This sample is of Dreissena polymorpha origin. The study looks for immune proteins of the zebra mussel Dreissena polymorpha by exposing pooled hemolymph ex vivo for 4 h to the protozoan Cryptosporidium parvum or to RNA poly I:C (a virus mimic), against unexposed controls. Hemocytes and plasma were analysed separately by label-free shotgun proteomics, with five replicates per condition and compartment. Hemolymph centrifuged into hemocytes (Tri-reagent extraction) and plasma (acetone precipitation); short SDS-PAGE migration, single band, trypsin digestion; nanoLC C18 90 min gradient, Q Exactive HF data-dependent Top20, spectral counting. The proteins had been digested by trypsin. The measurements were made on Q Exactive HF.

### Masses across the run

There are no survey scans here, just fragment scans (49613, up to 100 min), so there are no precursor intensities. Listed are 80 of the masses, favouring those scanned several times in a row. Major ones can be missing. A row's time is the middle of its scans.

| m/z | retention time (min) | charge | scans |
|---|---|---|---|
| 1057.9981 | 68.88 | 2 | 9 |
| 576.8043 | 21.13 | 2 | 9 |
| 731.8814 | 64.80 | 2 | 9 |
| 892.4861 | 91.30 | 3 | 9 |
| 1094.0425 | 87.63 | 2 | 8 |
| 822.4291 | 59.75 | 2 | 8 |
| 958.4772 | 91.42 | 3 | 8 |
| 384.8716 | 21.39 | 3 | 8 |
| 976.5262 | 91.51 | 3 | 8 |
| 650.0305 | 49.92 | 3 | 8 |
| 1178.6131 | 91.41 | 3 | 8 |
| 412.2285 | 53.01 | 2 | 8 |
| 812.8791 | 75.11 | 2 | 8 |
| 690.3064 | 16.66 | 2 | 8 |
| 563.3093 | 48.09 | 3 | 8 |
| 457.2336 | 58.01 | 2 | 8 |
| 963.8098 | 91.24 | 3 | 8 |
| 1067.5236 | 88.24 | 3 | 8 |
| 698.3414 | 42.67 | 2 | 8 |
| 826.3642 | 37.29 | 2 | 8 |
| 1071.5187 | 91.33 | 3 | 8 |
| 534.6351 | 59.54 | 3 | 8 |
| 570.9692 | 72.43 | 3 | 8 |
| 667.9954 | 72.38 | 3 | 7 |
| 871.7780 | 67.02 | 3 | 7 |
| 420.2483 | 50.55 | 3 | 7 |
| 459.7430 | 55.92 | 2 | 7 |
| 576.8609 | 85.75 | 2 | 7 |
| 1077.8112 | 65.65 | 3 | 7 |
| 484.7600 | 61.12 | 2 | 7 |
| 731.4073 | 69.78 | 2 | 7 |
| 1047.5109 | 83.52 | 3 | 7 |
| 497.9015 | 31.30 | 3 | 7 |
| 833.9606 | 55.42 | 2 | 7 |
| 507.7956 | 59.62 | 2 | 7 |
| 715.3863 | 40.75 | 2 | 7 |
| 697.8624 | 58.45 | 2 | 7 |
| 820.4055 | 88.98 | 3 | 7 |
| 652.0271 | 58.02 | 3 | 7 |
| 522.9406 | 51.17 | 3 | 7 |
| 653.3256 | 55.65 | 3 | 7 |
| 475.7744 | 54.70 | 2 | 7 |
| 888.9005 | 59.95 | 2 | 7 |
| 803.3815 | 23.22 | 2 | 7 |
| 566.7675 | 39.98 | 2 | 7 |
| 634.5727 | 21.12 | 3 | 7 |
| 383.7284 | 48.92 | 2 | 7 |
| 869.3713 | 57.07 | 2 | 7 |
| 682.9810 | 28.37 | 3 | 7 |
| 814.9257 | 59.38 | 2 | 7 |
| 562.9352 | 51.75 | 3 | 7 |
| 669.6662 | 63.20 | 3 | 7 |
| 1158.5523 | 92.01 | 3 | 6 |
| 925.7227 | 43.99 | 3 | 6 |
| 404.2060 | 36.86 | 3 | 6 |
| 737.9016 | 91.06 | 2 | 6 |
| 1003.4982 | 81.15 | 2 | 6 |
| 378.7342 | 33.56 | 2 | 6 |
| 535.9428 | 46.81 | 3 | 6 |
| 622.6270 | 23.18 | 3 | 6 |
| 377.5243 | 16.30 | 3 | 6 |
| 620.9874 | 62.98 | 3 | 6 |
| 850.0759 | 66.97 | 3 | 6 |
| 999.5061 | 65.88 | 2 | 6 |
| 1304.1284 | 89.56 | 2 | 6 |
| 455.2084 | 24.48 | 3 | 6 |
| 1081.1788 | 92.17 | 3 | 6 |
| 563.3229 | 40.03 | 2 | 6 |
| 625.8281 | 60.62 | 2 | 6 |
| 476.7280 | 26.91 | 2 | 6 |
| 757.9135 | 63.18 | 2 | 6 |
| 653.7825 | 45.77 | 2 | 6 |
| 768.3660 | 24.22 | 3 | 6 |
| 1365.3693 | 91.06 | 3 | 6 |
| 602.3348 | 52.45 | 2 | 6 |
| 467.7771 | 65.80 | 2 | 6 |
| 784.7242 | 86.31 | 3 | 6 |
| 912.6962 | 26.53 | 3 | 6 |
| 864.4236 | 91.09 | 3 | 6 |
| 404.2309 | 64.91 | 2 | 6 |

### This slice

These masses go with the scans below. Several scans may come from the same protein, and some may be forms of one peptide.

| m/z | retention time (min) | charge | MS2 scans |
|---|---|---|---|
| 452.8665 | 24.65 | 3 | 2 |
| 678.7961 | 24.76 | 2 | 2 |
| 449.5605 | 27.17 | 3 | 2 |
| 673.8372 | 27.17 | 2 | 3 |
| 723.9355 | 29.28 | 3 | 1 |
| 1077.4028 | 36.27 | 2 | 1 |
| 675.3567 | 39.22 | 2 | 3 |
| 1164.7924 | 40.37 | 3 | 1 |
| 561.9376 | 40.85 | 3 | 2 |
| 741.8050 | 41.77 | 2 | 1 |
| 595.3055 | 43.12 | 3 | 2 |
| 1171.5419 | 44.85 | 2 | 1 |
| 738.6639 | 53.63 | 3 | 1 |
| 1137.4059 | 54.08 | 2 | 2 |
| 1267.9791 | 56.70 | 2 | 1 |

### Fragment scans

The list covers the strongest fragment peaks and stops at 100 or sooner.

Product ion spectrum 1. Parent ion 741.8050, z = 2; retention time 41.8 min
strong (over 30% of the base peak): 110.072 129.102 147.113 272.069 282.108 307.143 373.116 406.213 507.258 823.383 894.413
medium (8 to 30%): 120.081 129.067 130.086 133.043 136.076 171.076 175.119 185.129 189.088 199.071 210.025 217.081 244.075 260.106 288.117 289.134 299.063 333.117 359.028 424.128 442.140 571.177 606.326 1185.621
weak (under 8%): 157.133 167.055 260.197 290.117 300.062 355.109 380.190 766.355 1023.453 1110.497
Peak identities:
307.14  y2
129.10  y1-H2O
823.38  y7
507.26  y4
894.41  y8
272.07  b2
147.11  y1
373.12  b3
406.21  y3
442.14  b4-H2O
199.07  internal SE-H2O
130.09  y1-NH3
171.08  internal TS-H2O
244.08  a2
288.12  internal SEA
217.08  internal SE
289.13  y2-H2O
129.07  internal AG
189.09  internal TS
606.33  y5
133.04  immonium C(cam)
260.11  internal C(cam)V
571.18  b5-H2O
766.36  y6
1023.45  y9
290.12  y2-NH3
355.11  b3-H2O
1110.50  y10
Suggested sequence: (pyro)-QC(cam)TSEAGC(cam)VTVC(cam)K (very high, 99%)
From: Uncharacterized protein (DPMN_031324, A0A9D4RH80)

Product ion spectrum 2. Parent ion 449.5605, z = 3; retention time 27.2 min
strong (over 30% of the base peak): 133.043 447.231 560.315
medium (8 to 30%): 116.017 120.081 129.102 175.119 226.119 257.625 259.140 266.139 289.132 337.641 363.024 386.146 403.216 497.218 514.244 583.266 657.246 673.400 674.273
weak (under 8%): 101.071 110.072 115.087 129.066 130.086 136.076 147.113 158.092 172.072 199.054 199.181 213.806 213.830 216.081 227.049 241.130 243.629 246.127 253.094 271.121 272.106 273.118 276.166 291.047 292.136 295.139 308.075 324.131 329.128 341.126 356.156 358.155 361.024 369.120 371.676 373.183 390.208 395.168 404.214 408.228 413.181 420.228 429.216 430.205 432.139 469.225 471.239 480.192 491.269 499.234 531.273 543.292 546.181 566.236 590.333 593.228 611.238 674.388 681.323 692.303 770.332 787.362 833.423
Peak identities:
447.23  y4
560.32  y5
133.04  immonium C(cam)
226.12  internal PQ
257.63  b4²⁺
386.15  internal C(cam)PQ
175.12  y1
514.24  b4
673.40  y6
674.27  b5
289.13  b2
657.25  b5-NH3
259.14  y2-NH3
337.64  b5²⁺
497.22  b4-NH3
158.09  y1-NH3
430.21  y4-NH3
272.11  b2-NH3
499.23  internal PQC(cam)L
271.12  b2-H2O
787.36  b6
390.21  y3
543.29  y5-NH3
770.33  b6-NH3
273.12  internal GNT
172.07  internal GN
276.17  y2
373.18  y3-NH3
329.13  b5-NH3²⁺
833.42  y7
546.18  internal C(cam)PQC(cam)
101.07  immonium Q
429.22  y4-H2O
Suggested sequence: KC(cam)PQC(cam)LIGNTR (very high, 99%)
From: Uncharacterized protein (DPMN_031324, A0A9D4RH80)

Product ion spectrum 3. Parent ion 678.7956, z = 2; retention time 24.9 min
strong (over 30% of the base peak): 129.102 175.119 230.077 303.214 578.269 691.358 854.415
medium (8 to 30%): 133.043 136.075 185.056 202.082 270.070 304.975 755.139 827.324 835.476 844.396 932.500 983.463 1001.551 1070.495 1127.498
Peak identities:
303.21  y2
854.42  y6
691.36  y5
175.12  y1
230.08  b2
578.27  y4
983.46  y7
1127.50  y9
202.08  a2
270.07  b3-NH3
133.04  immonium C(cam)
136.08  immonium Y
1070.50  y8
Suggested sequence: NDGSEYIC(cam)DKR (very high, 99%)
From: Uncharacterized protein (DPMN_031324, A0A9D4RH80)

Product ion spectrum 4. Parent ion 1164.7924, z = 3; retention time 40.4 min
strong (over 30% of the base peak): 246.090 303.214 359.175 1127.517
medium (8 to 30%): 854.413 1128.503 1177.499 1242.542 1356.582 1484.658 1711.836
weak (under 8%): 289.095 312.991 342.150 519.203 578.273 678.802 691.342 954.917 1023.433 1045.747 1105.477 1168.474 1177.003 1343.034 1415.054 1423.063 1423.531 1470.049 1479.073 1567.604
Peak identities:
303.21  y2
246.09  b2
1127.52  y9
359.18  b3
1356.58  y11
1177.50  y19²⁺ isotope
1242.54  y10
1484.66  y12
854.41  y6
1023.43  y16²⁺
1423.06  y23²⁺
289.10  internal C(cam)Q
1343.03  y22²⁺
342.15  b3-NH3
578.27  y4
1177.00  y19²⁺
678.80  y11²⁺
1168.47  y19-NH3²⁺
954.92  y15²⁺
519.20  b4
Suggested sequence: NMLC(cam)QC(cam)GC(cam)DGSYHC(cam)TYKNDGSEYIC(cam)DKR selected as M+1 (high, 95%); or NMLC(cam)Q(deam)C(cam)GC(cam)DGSYHC(cam)TYKNDGSEYIC(cam)DKR (very low, 5%)
The 1 Da shift has two readings: isotope or deamidation.
From: Uncharacterized protein (DPMN_031324, A0A9D4RH80)

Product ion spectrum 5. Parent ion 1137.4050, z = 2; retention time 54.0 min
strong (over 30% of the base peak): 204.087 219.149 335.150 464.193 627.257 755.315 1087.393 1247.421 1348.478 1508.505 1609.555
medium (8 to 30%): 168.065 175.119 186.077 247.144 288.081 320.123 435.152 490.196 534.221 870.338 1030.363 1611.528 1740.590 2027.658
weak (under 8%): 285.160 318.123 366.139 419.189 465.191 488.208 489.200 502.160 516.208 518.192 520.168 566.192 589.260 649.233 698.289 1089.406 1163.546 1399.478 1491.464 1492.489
Peak identities:
755.32  y6
1087.39  y9
1508.51  y12
1348.48  y11
335.15  y2
1609.56  y13
1247.42  y10
627.26  y4
219.15  a2
464.19  y3
435.15  internal FGDD
870.34  y7
247.14  b2
175.12  y1
1740.59  y14
320.12  internal FGD
288.08  internal GDD
534.22  b5
2027.66  y17
1030.36  y8
698.29  y5
516.21  b5-H2O
1491.46  y12-NH3
419.19  b4
318.12  y2-NH3
Suggested sequence: VFGDDMTC(cam)TC(cam)GC(cam)DGAYEC(cam)R (very high, 99%)
From: Uncharacterized protein (DPMN_031324, A0A9D4RH80)

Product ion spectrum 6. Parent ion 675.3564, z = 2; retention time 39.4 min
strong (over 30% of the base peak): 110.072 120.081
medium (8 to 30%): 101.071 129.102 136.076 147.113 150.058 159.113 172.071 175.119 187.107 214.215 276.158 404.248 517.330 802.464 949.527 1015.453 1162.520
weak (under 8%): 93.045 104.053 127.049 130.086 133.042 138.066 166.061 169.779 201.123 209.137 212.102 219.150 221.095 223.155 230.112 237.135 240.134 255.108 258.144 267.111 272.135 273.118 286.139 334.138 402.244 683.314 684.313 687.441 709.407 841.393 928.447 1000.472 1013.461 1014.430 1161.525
Peak identities:
120.08  immonium F
129.10  y1-H2O
949.53  y8
404.25  y3
101.07  immonium Q
172.07  b2
517.33  y4
276.16  y2
147.11  y1
802.46  y7
258.14  y2-H2O
130.09  y1-NH3
286.14  internal DAV
273.12  b3
687.44  y6
928.45  b9-H2O
255.11  b3-H2O
334.14  internal FDA
Suggested sequence: GNTQFDAVIKEK (very high, 99%)
From: Uncharacterized protein (DPMN_031324, A0A9D4RH80)

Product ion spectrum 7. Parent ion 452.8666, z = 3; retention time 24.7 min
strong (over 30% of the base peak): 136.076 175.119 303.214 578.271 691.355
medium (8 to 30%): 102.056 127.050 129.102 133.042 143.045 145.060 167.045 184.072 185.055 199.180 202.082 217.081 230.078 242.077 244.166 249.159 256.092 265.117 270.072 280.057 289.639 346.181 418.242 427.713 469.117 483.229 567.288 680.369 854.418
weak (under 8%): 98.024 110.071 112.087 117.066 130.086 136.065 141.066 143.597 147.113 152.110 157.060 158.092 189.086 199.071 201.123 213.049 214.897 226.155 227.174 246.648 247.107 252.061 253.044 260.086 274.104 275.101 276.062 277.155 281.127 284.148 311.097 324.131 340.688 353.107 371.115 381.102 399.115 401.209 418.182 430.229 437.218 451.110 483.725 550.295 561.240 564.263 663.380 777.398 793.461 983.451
Same neutral mass as scan 3, at another charge and at about the same time. Shared peaks include scan 3's b2, y1, y2, y4, y5 and y6.
Peak identities:
303.21  y2
578.27  y4
136.08  immonium Y
175.12  y1
691.36  y5
854.42  y6
249.16  internal YI-CO
427.71  y6²⁺
483.23  y7-H2O²⁺
346.18  y5²⁺
202.08  a2
102.06  immonium E
242.08  internal DGS-H2O
289.64  y4²⁺
418.24  y3
230.08  b2
270.07  b3-NH3
133.04  immonium C(cam)
256.09  internal GSE-H2O
127.05  internal GS-H2O
217.08  internal SE
145.06  internal GS
189.09  internal SE-CO
274.10  internal GSE
213.05  b2-NH3
561.24  y4-NH3
199.07  internal SE-H2O
483.73  y7-NH3²⁺
276.06  internal C(cam)D
277.16  internal YI
117.07  internal GS-CO
158.09  y1-NH3
112.09  immonium R-NH3
564.26  y9²⁺
260.09  internal DGS
152.11  y2²⁺
281.13  y4-NH3²⁺
143.60  y2-NH3²⁺
Suggested sequence: NDGSEYIC(cam)DKR (very high, 99%)
From: Uncharacterized protein (DPMN_031324, A0A9D4RH80)

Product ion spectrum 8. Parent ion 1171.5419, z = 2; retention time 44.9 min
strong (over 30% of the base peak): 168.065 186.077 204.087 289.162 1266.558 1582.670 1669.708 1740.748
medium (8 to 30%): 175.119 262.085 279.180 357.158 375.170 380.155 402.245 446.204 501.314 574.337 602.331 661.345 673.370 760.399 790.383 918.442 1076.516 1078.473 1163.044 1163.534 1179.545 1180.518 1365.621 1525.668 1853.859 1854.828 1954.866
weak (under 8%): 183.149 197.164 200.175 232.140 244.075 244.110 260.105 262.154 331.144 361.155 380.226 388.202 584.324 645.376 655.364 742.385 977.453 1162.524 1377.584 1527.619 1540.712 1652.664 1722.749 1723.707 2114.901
Peak identities:
1669.71  y15
1740.75  y16
1582.67  y14
289.16  y3
1266.56  y11
402.25  y4
375.17  internal C(cam)TL
661.35  y6
1365.62  y12
357.16  internal C(cam)TL-H2O
673.37  b6
446.20  internal C(cam)TLA
1525.67  y13
574.34  a5
1078.47  y9
790.38  y7
262.09  internal C(cam)T
602.33  b5
1954.87  y18
760.40  b7
1076.52  b10
175.12  y1
501.31  y5
918.44  y8
1162.52  precursor-H2O²⁺
232.14  y2
244.08  internal C(cam)T-H2O
388.20  b3
2114.90  y19
742.39  b7-H2O
584.32  b5-H2O
260.11  internal VC(cam)
1722.75  y16-H2O
655.36  b6-H2O
977.45  b9
1652.66  y15-NH3
361.16  internal VC(cam)T
1723.71  y16-NH3
645.38  a6
200.18  a2
Suggested sequence: KVC(cam)TLASGC(cam)VSTC(cam)QEC(cam)VIGGR (very high, 99%)
From: Uncharacterized protein (DPMN_031324, A0A9D4RH80)

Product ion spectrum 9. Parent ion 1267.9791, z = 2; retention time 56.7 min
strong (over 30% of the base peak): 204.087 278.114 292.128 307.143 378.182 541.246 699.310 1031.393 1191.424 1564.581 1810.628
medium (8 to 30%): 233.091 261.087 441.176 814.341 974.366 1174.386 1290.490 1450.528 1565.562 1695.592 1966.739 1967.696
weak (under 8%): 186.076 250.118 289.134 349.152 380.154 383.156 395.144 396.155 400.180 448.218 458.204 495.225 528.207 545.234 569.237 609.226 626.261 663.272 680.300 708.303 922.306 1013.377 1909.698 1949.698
Peak identities:
278.11  b2
1191.42  y10
699.31  y6
307.14  y2
1031.39  y9
1810.63  y15
378.18  y3
1564.58  y13
541.25  y4
292.13  internal YQ
441.18  b3
1450.53  y12
1695.59  y14
1966.74  y17
1290.49  y11
814.34  y7
1174.39  y10-NH3
974.37  y8
261.09  b2-NH3
1909.70  y16
626.26  b5
349.15  internal YQG
609.23  b5-NH3
448.22  internal YQGV
289.13  y2-H2O
1949.70  y17-NH3
569.24  b4
250.12  a2
400.18  internal QGVD
1013.38  y9-H2O
708.30  b6-NH3
Suggested sequence: YNYQGVDMNC(cam)VC(cam)GC(cam)DGTYAC(cam)K (very high, 99%)
From: Uncharacterized protein (DPMN_031324, A0A9D4RH80)

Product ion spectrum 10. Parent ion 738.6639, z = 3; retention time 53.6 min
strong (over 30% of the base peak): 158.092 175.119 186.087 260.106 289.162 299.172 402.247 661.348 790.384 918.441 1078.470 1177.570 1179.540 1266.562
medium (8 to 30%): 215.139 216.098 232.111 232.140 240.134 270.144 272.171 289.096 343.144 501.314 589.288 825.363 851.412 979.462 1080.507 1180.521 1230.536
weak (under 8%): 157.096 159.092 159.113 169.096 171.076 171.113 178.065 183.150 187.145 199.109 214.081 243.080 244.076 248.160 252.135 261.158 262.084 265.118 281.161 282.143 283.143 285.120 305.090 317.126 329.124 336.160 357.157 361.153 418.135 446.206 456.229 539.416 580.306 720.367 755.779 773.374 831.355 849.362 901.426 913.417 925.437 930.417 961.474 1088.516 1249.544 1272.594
Against scan 8, the neutral mass is about 128.10 Da lighter. The peaks in common include scan 8's y3, y4, y5, y6, y7, y8, y9 and y11. Shifted by that mass: that scan's b3 to 260.11 (b2 here), b9 to 849.36 (b8 here).
Peak identities:
289.16  y3
402.25  y4
1266.56  y11
661.35  y6
1179.54  y10
158.09  y1-NH3
790.38  y7
1078.47  y9
260.11  b2
175.12  y1
918.44  y8
232.14  y2
501.31  y5
232.11  a2
289.10  internal C(cam)Q
343.14  b3-H2O
216.10  internal ASG
215.14  internal TL
901.43  y8-NH3
187.15  internal TL-CO
305.09  internal SGC(cam)
831.36  b8-H2O
1249.54  y11-NH3
446.21  internal C(cam)TLA
262.08  internal C(cam)T
361.15  b3
930.42  b9-H2O
244.08  internal C(cam)T-H2O
849.36  b8
171.11  internal IG
773.37  y7-NH3
456.23  b4-H2O
317.13  internal GC(cam)V
Suggested sequence: VC(cam)TLASGC(cam)VSTC(cam)QEC(cam)VIGGR (very high, 99%)
From: Uncharacterized protein (DPMN_031324, A0A9D4RH80)

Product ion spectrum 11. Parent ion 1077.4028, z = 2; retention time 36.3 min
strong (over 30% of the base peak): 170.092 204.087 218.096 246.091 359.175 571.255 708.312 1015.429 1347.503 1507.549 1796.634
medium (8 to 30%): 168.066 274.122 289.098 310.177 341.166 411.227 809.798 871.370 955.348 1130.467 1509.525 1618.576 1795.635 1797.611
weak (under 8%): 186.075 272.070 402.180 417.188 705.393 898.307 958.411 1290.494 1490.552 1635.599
Peak identities:
246.09  b2
218.10  a2
359.18  b3
1015.43  y8
708.31  y5
1347.50  y11
571.26  y4
1507.55  y12
1796.63  y14 isotope
1795.64  y14
289.10  internal C(cam)Q
1618.58  y13-NH3
274.12  internal LC(cam)
871.37  y6
310.18  y2
1130.47  y9
341.17  b3-H2O
809.80  y13-NH3²⁺
411.23  y3
1635.60  y13
958.41  y7
402.18  internal LC(cam)Q
1290.49  y10
898.31  y14²⁺
Suggested sequence: NMLC(cam)QC(cam)GC(cam)DGSYHC(cam)TYK (very high, 99%)
From: Uncharacterized protein (DPMN_031324, A0A9D4RH80)

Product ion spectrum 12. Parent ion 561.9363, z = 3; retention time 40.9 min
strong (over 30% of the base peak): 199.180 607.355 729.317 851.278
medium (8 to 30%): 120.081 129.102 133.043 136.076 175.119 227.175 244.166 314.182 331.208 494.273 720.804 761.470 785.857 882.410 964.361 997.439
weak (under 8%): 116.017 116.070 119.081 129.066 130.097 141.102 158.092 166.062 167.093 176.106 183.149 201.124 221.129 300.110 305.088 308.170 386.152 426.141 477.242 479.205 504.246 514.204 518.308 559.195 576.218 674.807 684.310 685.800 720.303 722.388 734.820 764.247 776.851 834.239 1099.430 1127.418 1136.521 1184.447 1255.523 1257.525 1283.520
Peak identities:
729.32  y12²⁺
199.18  a2
607.36  y5
175.12  y1
785.86  y13²⁺
494.27  y4
133.04  immonium C(cam)
997.44  y8
882.41  y7
720.80  y12-NH3²⁺
331.21  y3
227.18  b2
136.08  immonium Y
314.18  y3-NH3
158.09  y1-NH3
477.24  y4-NH3
776.85  y13-H2O²⁺
685.80  y11²⁺
720.30  y12-H2O²⁺
722.39  y6
1136.52  y9-NH3
201.12  internal IS
Suggested sequence: IISGC(cam)RDC(cam)DIYGVR (very high, 99%)
From: Uncharacterized protein (DPMN_031324, A0A9D4RH80)

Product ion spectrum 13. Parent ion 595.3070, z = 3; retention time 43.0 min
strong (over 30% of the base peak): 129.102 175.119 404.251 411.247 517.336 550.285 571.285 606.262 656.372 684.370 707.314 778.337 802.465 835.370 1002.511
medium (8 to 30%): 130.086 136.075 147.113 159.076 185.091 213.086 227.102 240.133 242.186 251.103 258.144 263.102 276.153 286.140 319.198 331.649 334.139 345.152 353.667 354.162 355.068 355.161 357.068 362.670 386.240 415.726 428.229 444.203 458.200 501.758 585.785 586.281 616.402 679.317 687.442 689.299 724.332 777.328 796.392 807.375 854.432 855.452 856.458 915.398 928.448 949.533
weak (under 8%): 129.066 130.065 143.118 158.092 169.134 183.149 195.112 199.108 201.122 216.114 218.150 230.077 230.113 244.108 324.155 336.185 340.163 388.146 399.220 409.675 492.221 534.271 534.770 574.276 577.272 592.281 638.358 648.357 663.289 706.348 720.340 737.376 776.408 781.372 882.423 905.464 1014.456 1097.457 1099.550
Compared with scan 6, this peptide measures about 434.20 Da heavier. Recurring here: scan 6's y1, y2, y3, y4, y6, y7 and y8. Shifted by that mass: that scan's b2 to 606.26 (b5 here), b3 to 707.31 (b6 here).
Peak identities:
129.10  y1-H2O
835.37  b7
404.25  y3
517.34  y4
606.26  b5
802.47  y7
707.31  b6
286.14  internal DAV
354.16  b6²⁺
949.53  y8
147.11  y1
258.14  y2-H2O
687.44  y6
251.10  a2
136.08  immonium Y
276.15  y2
616.40  y5
679.32  a6
334.14  internal FDA
345.15  b6-H2O²⁺
130.09  y1-NH3
689.30  b6-H2O
807.38  a7
386.24  y3-H2O
409.68  b7-NH3²⁺
492.22  b4
1097.46  b9
Suggested sequence: DYRGNTQFDAVIKEK (very high, 99%)
From: Uncharacterized protein (DPMN_031324, A0A9D4RH80)
Probable second peptide in the scan: EREVGIPPEQSLETAK/3 at m/z 594.98, with y2 218.15, y3 319.20, b5 571.29, y6 648.36, b6 684.37, y8 905.46, y9 1002.51

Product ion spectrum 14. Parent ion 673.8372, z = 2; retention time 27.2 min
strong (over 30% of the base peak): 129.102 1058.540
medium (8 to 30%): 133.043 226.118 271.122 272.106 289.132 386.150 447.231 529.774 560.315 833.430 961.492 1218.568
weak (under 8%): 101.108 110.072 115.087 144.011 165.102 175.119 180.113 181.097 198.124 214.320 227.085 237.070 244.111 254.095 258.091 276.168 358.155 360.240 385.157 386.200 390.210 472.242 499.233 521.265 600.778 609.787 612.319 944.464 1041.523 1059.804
The same neutral mass as scan 2, in a different charge state and at about the same time. The peaks in common include that scan's b2, y1, y2, y3, y4, y5 and y7.
Peak identities:
1058.54  y9
833.43  y7
289.13  b2
272.11  b2-NH3
447.23  y4
271.12  b2-H2O
529.77  y9²⁺
133.04  immonium C(cam)
560.32  y5
1218.57  y10
226.12  internal PQ
961.49  y8
386.15  internal C(cam)PQ
175.12  y1
1041.52  y9-NH3
944.46  y8-NH3
499.23  internal PQC(cam)L
198.12  internal PQ-CO
472.24  y8-H2O²⁺
609.79  y10²⁺
101.11  a1
276.17  y2
521.27  y9-NH3²⁺
612.32  internal PQC(cam)LI
600.78  y10-H2O²⁺
390.21  y3
386.20  internal IGNT
258.09  internal C(cam)P
Suggested sequence: KC(cam)PQC(cam)LIGNTR (very high, 99%)
From: Uncharacterized protein (DPMN_031324, A0A9D4RH80)

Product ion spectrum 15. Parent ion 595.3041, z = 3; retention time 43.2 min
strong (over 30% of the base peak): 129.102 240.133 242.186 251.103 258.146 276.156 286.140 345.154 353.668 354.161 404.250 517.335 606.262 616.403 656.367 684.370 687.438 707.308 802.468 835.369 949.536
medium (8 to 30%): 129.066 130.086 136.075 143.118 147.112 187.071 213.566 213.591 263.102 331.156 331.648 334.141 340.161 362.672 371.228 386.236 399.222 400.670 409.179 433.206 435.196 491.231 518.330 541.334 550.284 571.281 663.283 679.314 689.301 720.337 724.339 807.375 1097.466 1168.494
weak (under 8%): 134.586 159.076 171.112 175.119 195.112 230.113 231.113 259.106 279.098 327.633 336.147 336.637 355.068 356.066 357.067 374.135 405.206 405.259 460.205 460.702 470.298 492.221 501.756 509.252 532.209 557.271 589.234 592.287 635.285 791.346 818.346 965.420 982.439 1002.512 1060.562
Same precursor as scan 13 and at about the same time. Shared peaks include scan 13's y1, y2, y3, y4, y5, y6, y7 and y8.
Peak identities:
129.10  y1-H2O
835.37  b7
606.26  b5
802.47  y7
517.34  y4
404.25  y3
354.16  b6²⁺
949.54  y8
286.14  internal DAV
707.31  b6
687.44  y6
276.16  y2
258.15  y2-H2O
345.15  b6-H2O²⁺
616.40  y5
251.10  a2
242.19  internal IK
1097.47  b9
263.10  internal FD
334.14  internal FDA
689.30  b6-H2O
679.31  a6
807.38  a7
147.11  y1
433.21  internal FDAV
409.18  b7-H2O²⁺
435.20  b3
399.22  internal DAVI
386.24  y3-H2O
136.08  immonium Y
143.12  internal AV-CO
130.09  y1-NH3
371.23  internal IKE
1168.49  b10
187.07  internal DA
470.30  internal VIKE
230.11  internal TQ
492.22  b4
171.11  internal AV
818.35  b7-NH3
982.44  b8
1060.56  y9-NH3
159.08  internal DA-CO
965.42  b8-NH3
589.23  b5-NH3
279.10  b2
Suggested sequence: DYRGNTQFDAVIKEK (very high, 99%)
From: Uncharacterized protein (DPMN_031324, A0A9D4RH80)

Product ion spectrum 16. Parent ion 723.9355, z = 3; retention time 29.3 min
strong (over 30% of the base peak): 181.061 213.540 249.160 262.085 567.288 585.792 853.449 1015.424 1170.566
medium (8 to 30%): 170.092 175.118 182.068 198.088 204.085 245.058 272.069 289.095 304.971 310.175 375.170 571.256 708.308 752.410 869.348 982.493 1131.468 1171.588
Compared with scan 11, this peptide measures about 15.99 Da heavier. Recurring here: that scan's y2, y4, y5 and y8. Moved by the same mass: that scan's b2 to 262.09, b3 to 375.17.
Peak identities:
262.09  b2
1015.42  y8
571.26  y4
245.06  b2-NH3
708.31  y5
198.09  b2-CH4SO
375.17  b3
310.18  y2
Suggested sequence: NM(ox)LC(cam)QC(cam)GC(cam)DGSYHC(cam)TYK (high, 90%)
From: Uncharacterized protein (DPMN_031324, A0A9D4RH80)

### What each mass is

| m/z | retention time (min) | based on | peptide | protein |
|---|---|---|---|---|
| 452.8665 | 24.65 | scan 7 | NDGSEYIC(cam)DKR | Uncharacterized protein (A0A9D4RH80) |
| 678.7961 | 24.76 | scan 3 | NDGSEYIC(cam)DKR | Uncharacterized protein (A0A9D4RH80) |
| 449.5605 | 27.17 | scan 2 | KC(cam)PQC(cam)LIGNTR | Uncharacterized protein (A0A9D4RH80) |
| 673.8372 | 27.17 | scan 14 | KC(cam)PQC(cam)LIGNTR | Uncharacterized protein (A0A9D4RH80) |
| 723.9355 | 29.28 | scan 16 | NM(ox)LC(cam)QC(cam)GC(cam)DGSYHC(cam)TYK | Uncharacterized protein (A0A9D4RH80) |
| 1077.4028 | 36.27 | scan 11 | NMLC(cam)QC(cam)GC(cam)DGSYHC(cam)TYK | Uncharacterized protein (A0A9D4RH80) |
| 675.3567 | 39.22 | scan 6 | GNTQFDAVIKEK | Uncharacterized protein (A0A9D4RH80) |
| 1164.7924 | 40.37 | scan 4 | NMLC(cam)QC(cam)GC(cam)DGSYHC(cam)TYKNDGSEYIC(cam)DKR selected as M+1 | Uncharacterized protein (A0A9D4RH80) |
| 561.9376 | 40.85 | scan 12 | IISGC(cam)RDC(cam)DIYGVR | Uncharacterized protein (A0A9D4RH80) |
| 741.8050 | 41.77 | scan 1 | (pyro)-QC(cam)TSEAGC(cam)VTVC(cam)K | Uncharacterized protein (A0A9D4RH80) |
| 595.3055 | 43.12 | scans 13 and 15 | DYRGNTQFDAVIKEK | Uncharacterized protein (A0A9D4RH80) |
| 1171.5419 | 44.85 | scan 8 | KVC(cam)TLASGC(cam)VSTC(cam)QEC(cam)VIGGR | Uncharacterized protein (A0A9D4RH80) |
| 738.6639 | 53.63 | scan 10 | VC(cam)TLASGC(cam)VSTC(cam)QEC(cam)VIGGR | Uncharacterized protein (A0A9D4RH80) |
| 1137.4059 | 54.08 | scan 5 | VFGDDMTC(cam)TC(cam)GC(cam)DGAYEC(cam)R | Uncharacterized protein (A0A9D4RH80) |
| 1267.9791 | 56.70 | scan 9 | YNYQGVDMNC(cam)VC(cam)GC(cam)DGTYAC(cam)K | Uncharacterized protein (A0A9D4RH80) |

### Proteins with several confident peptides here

- Scans 1, 2, 3, 4, 5, 6, 7, 8, 9, 10, 11, 12, 13, 14, 15 and 16: 12 peptides of Uncharacterized protein (DPMN_031324, A0A9D4RH80). These scans cover residues 994-1014, 1032-1045, 1103-1145, 1301-1311, 1345-1357, 1377-1395 and 1399-1419 of its 3067 residues.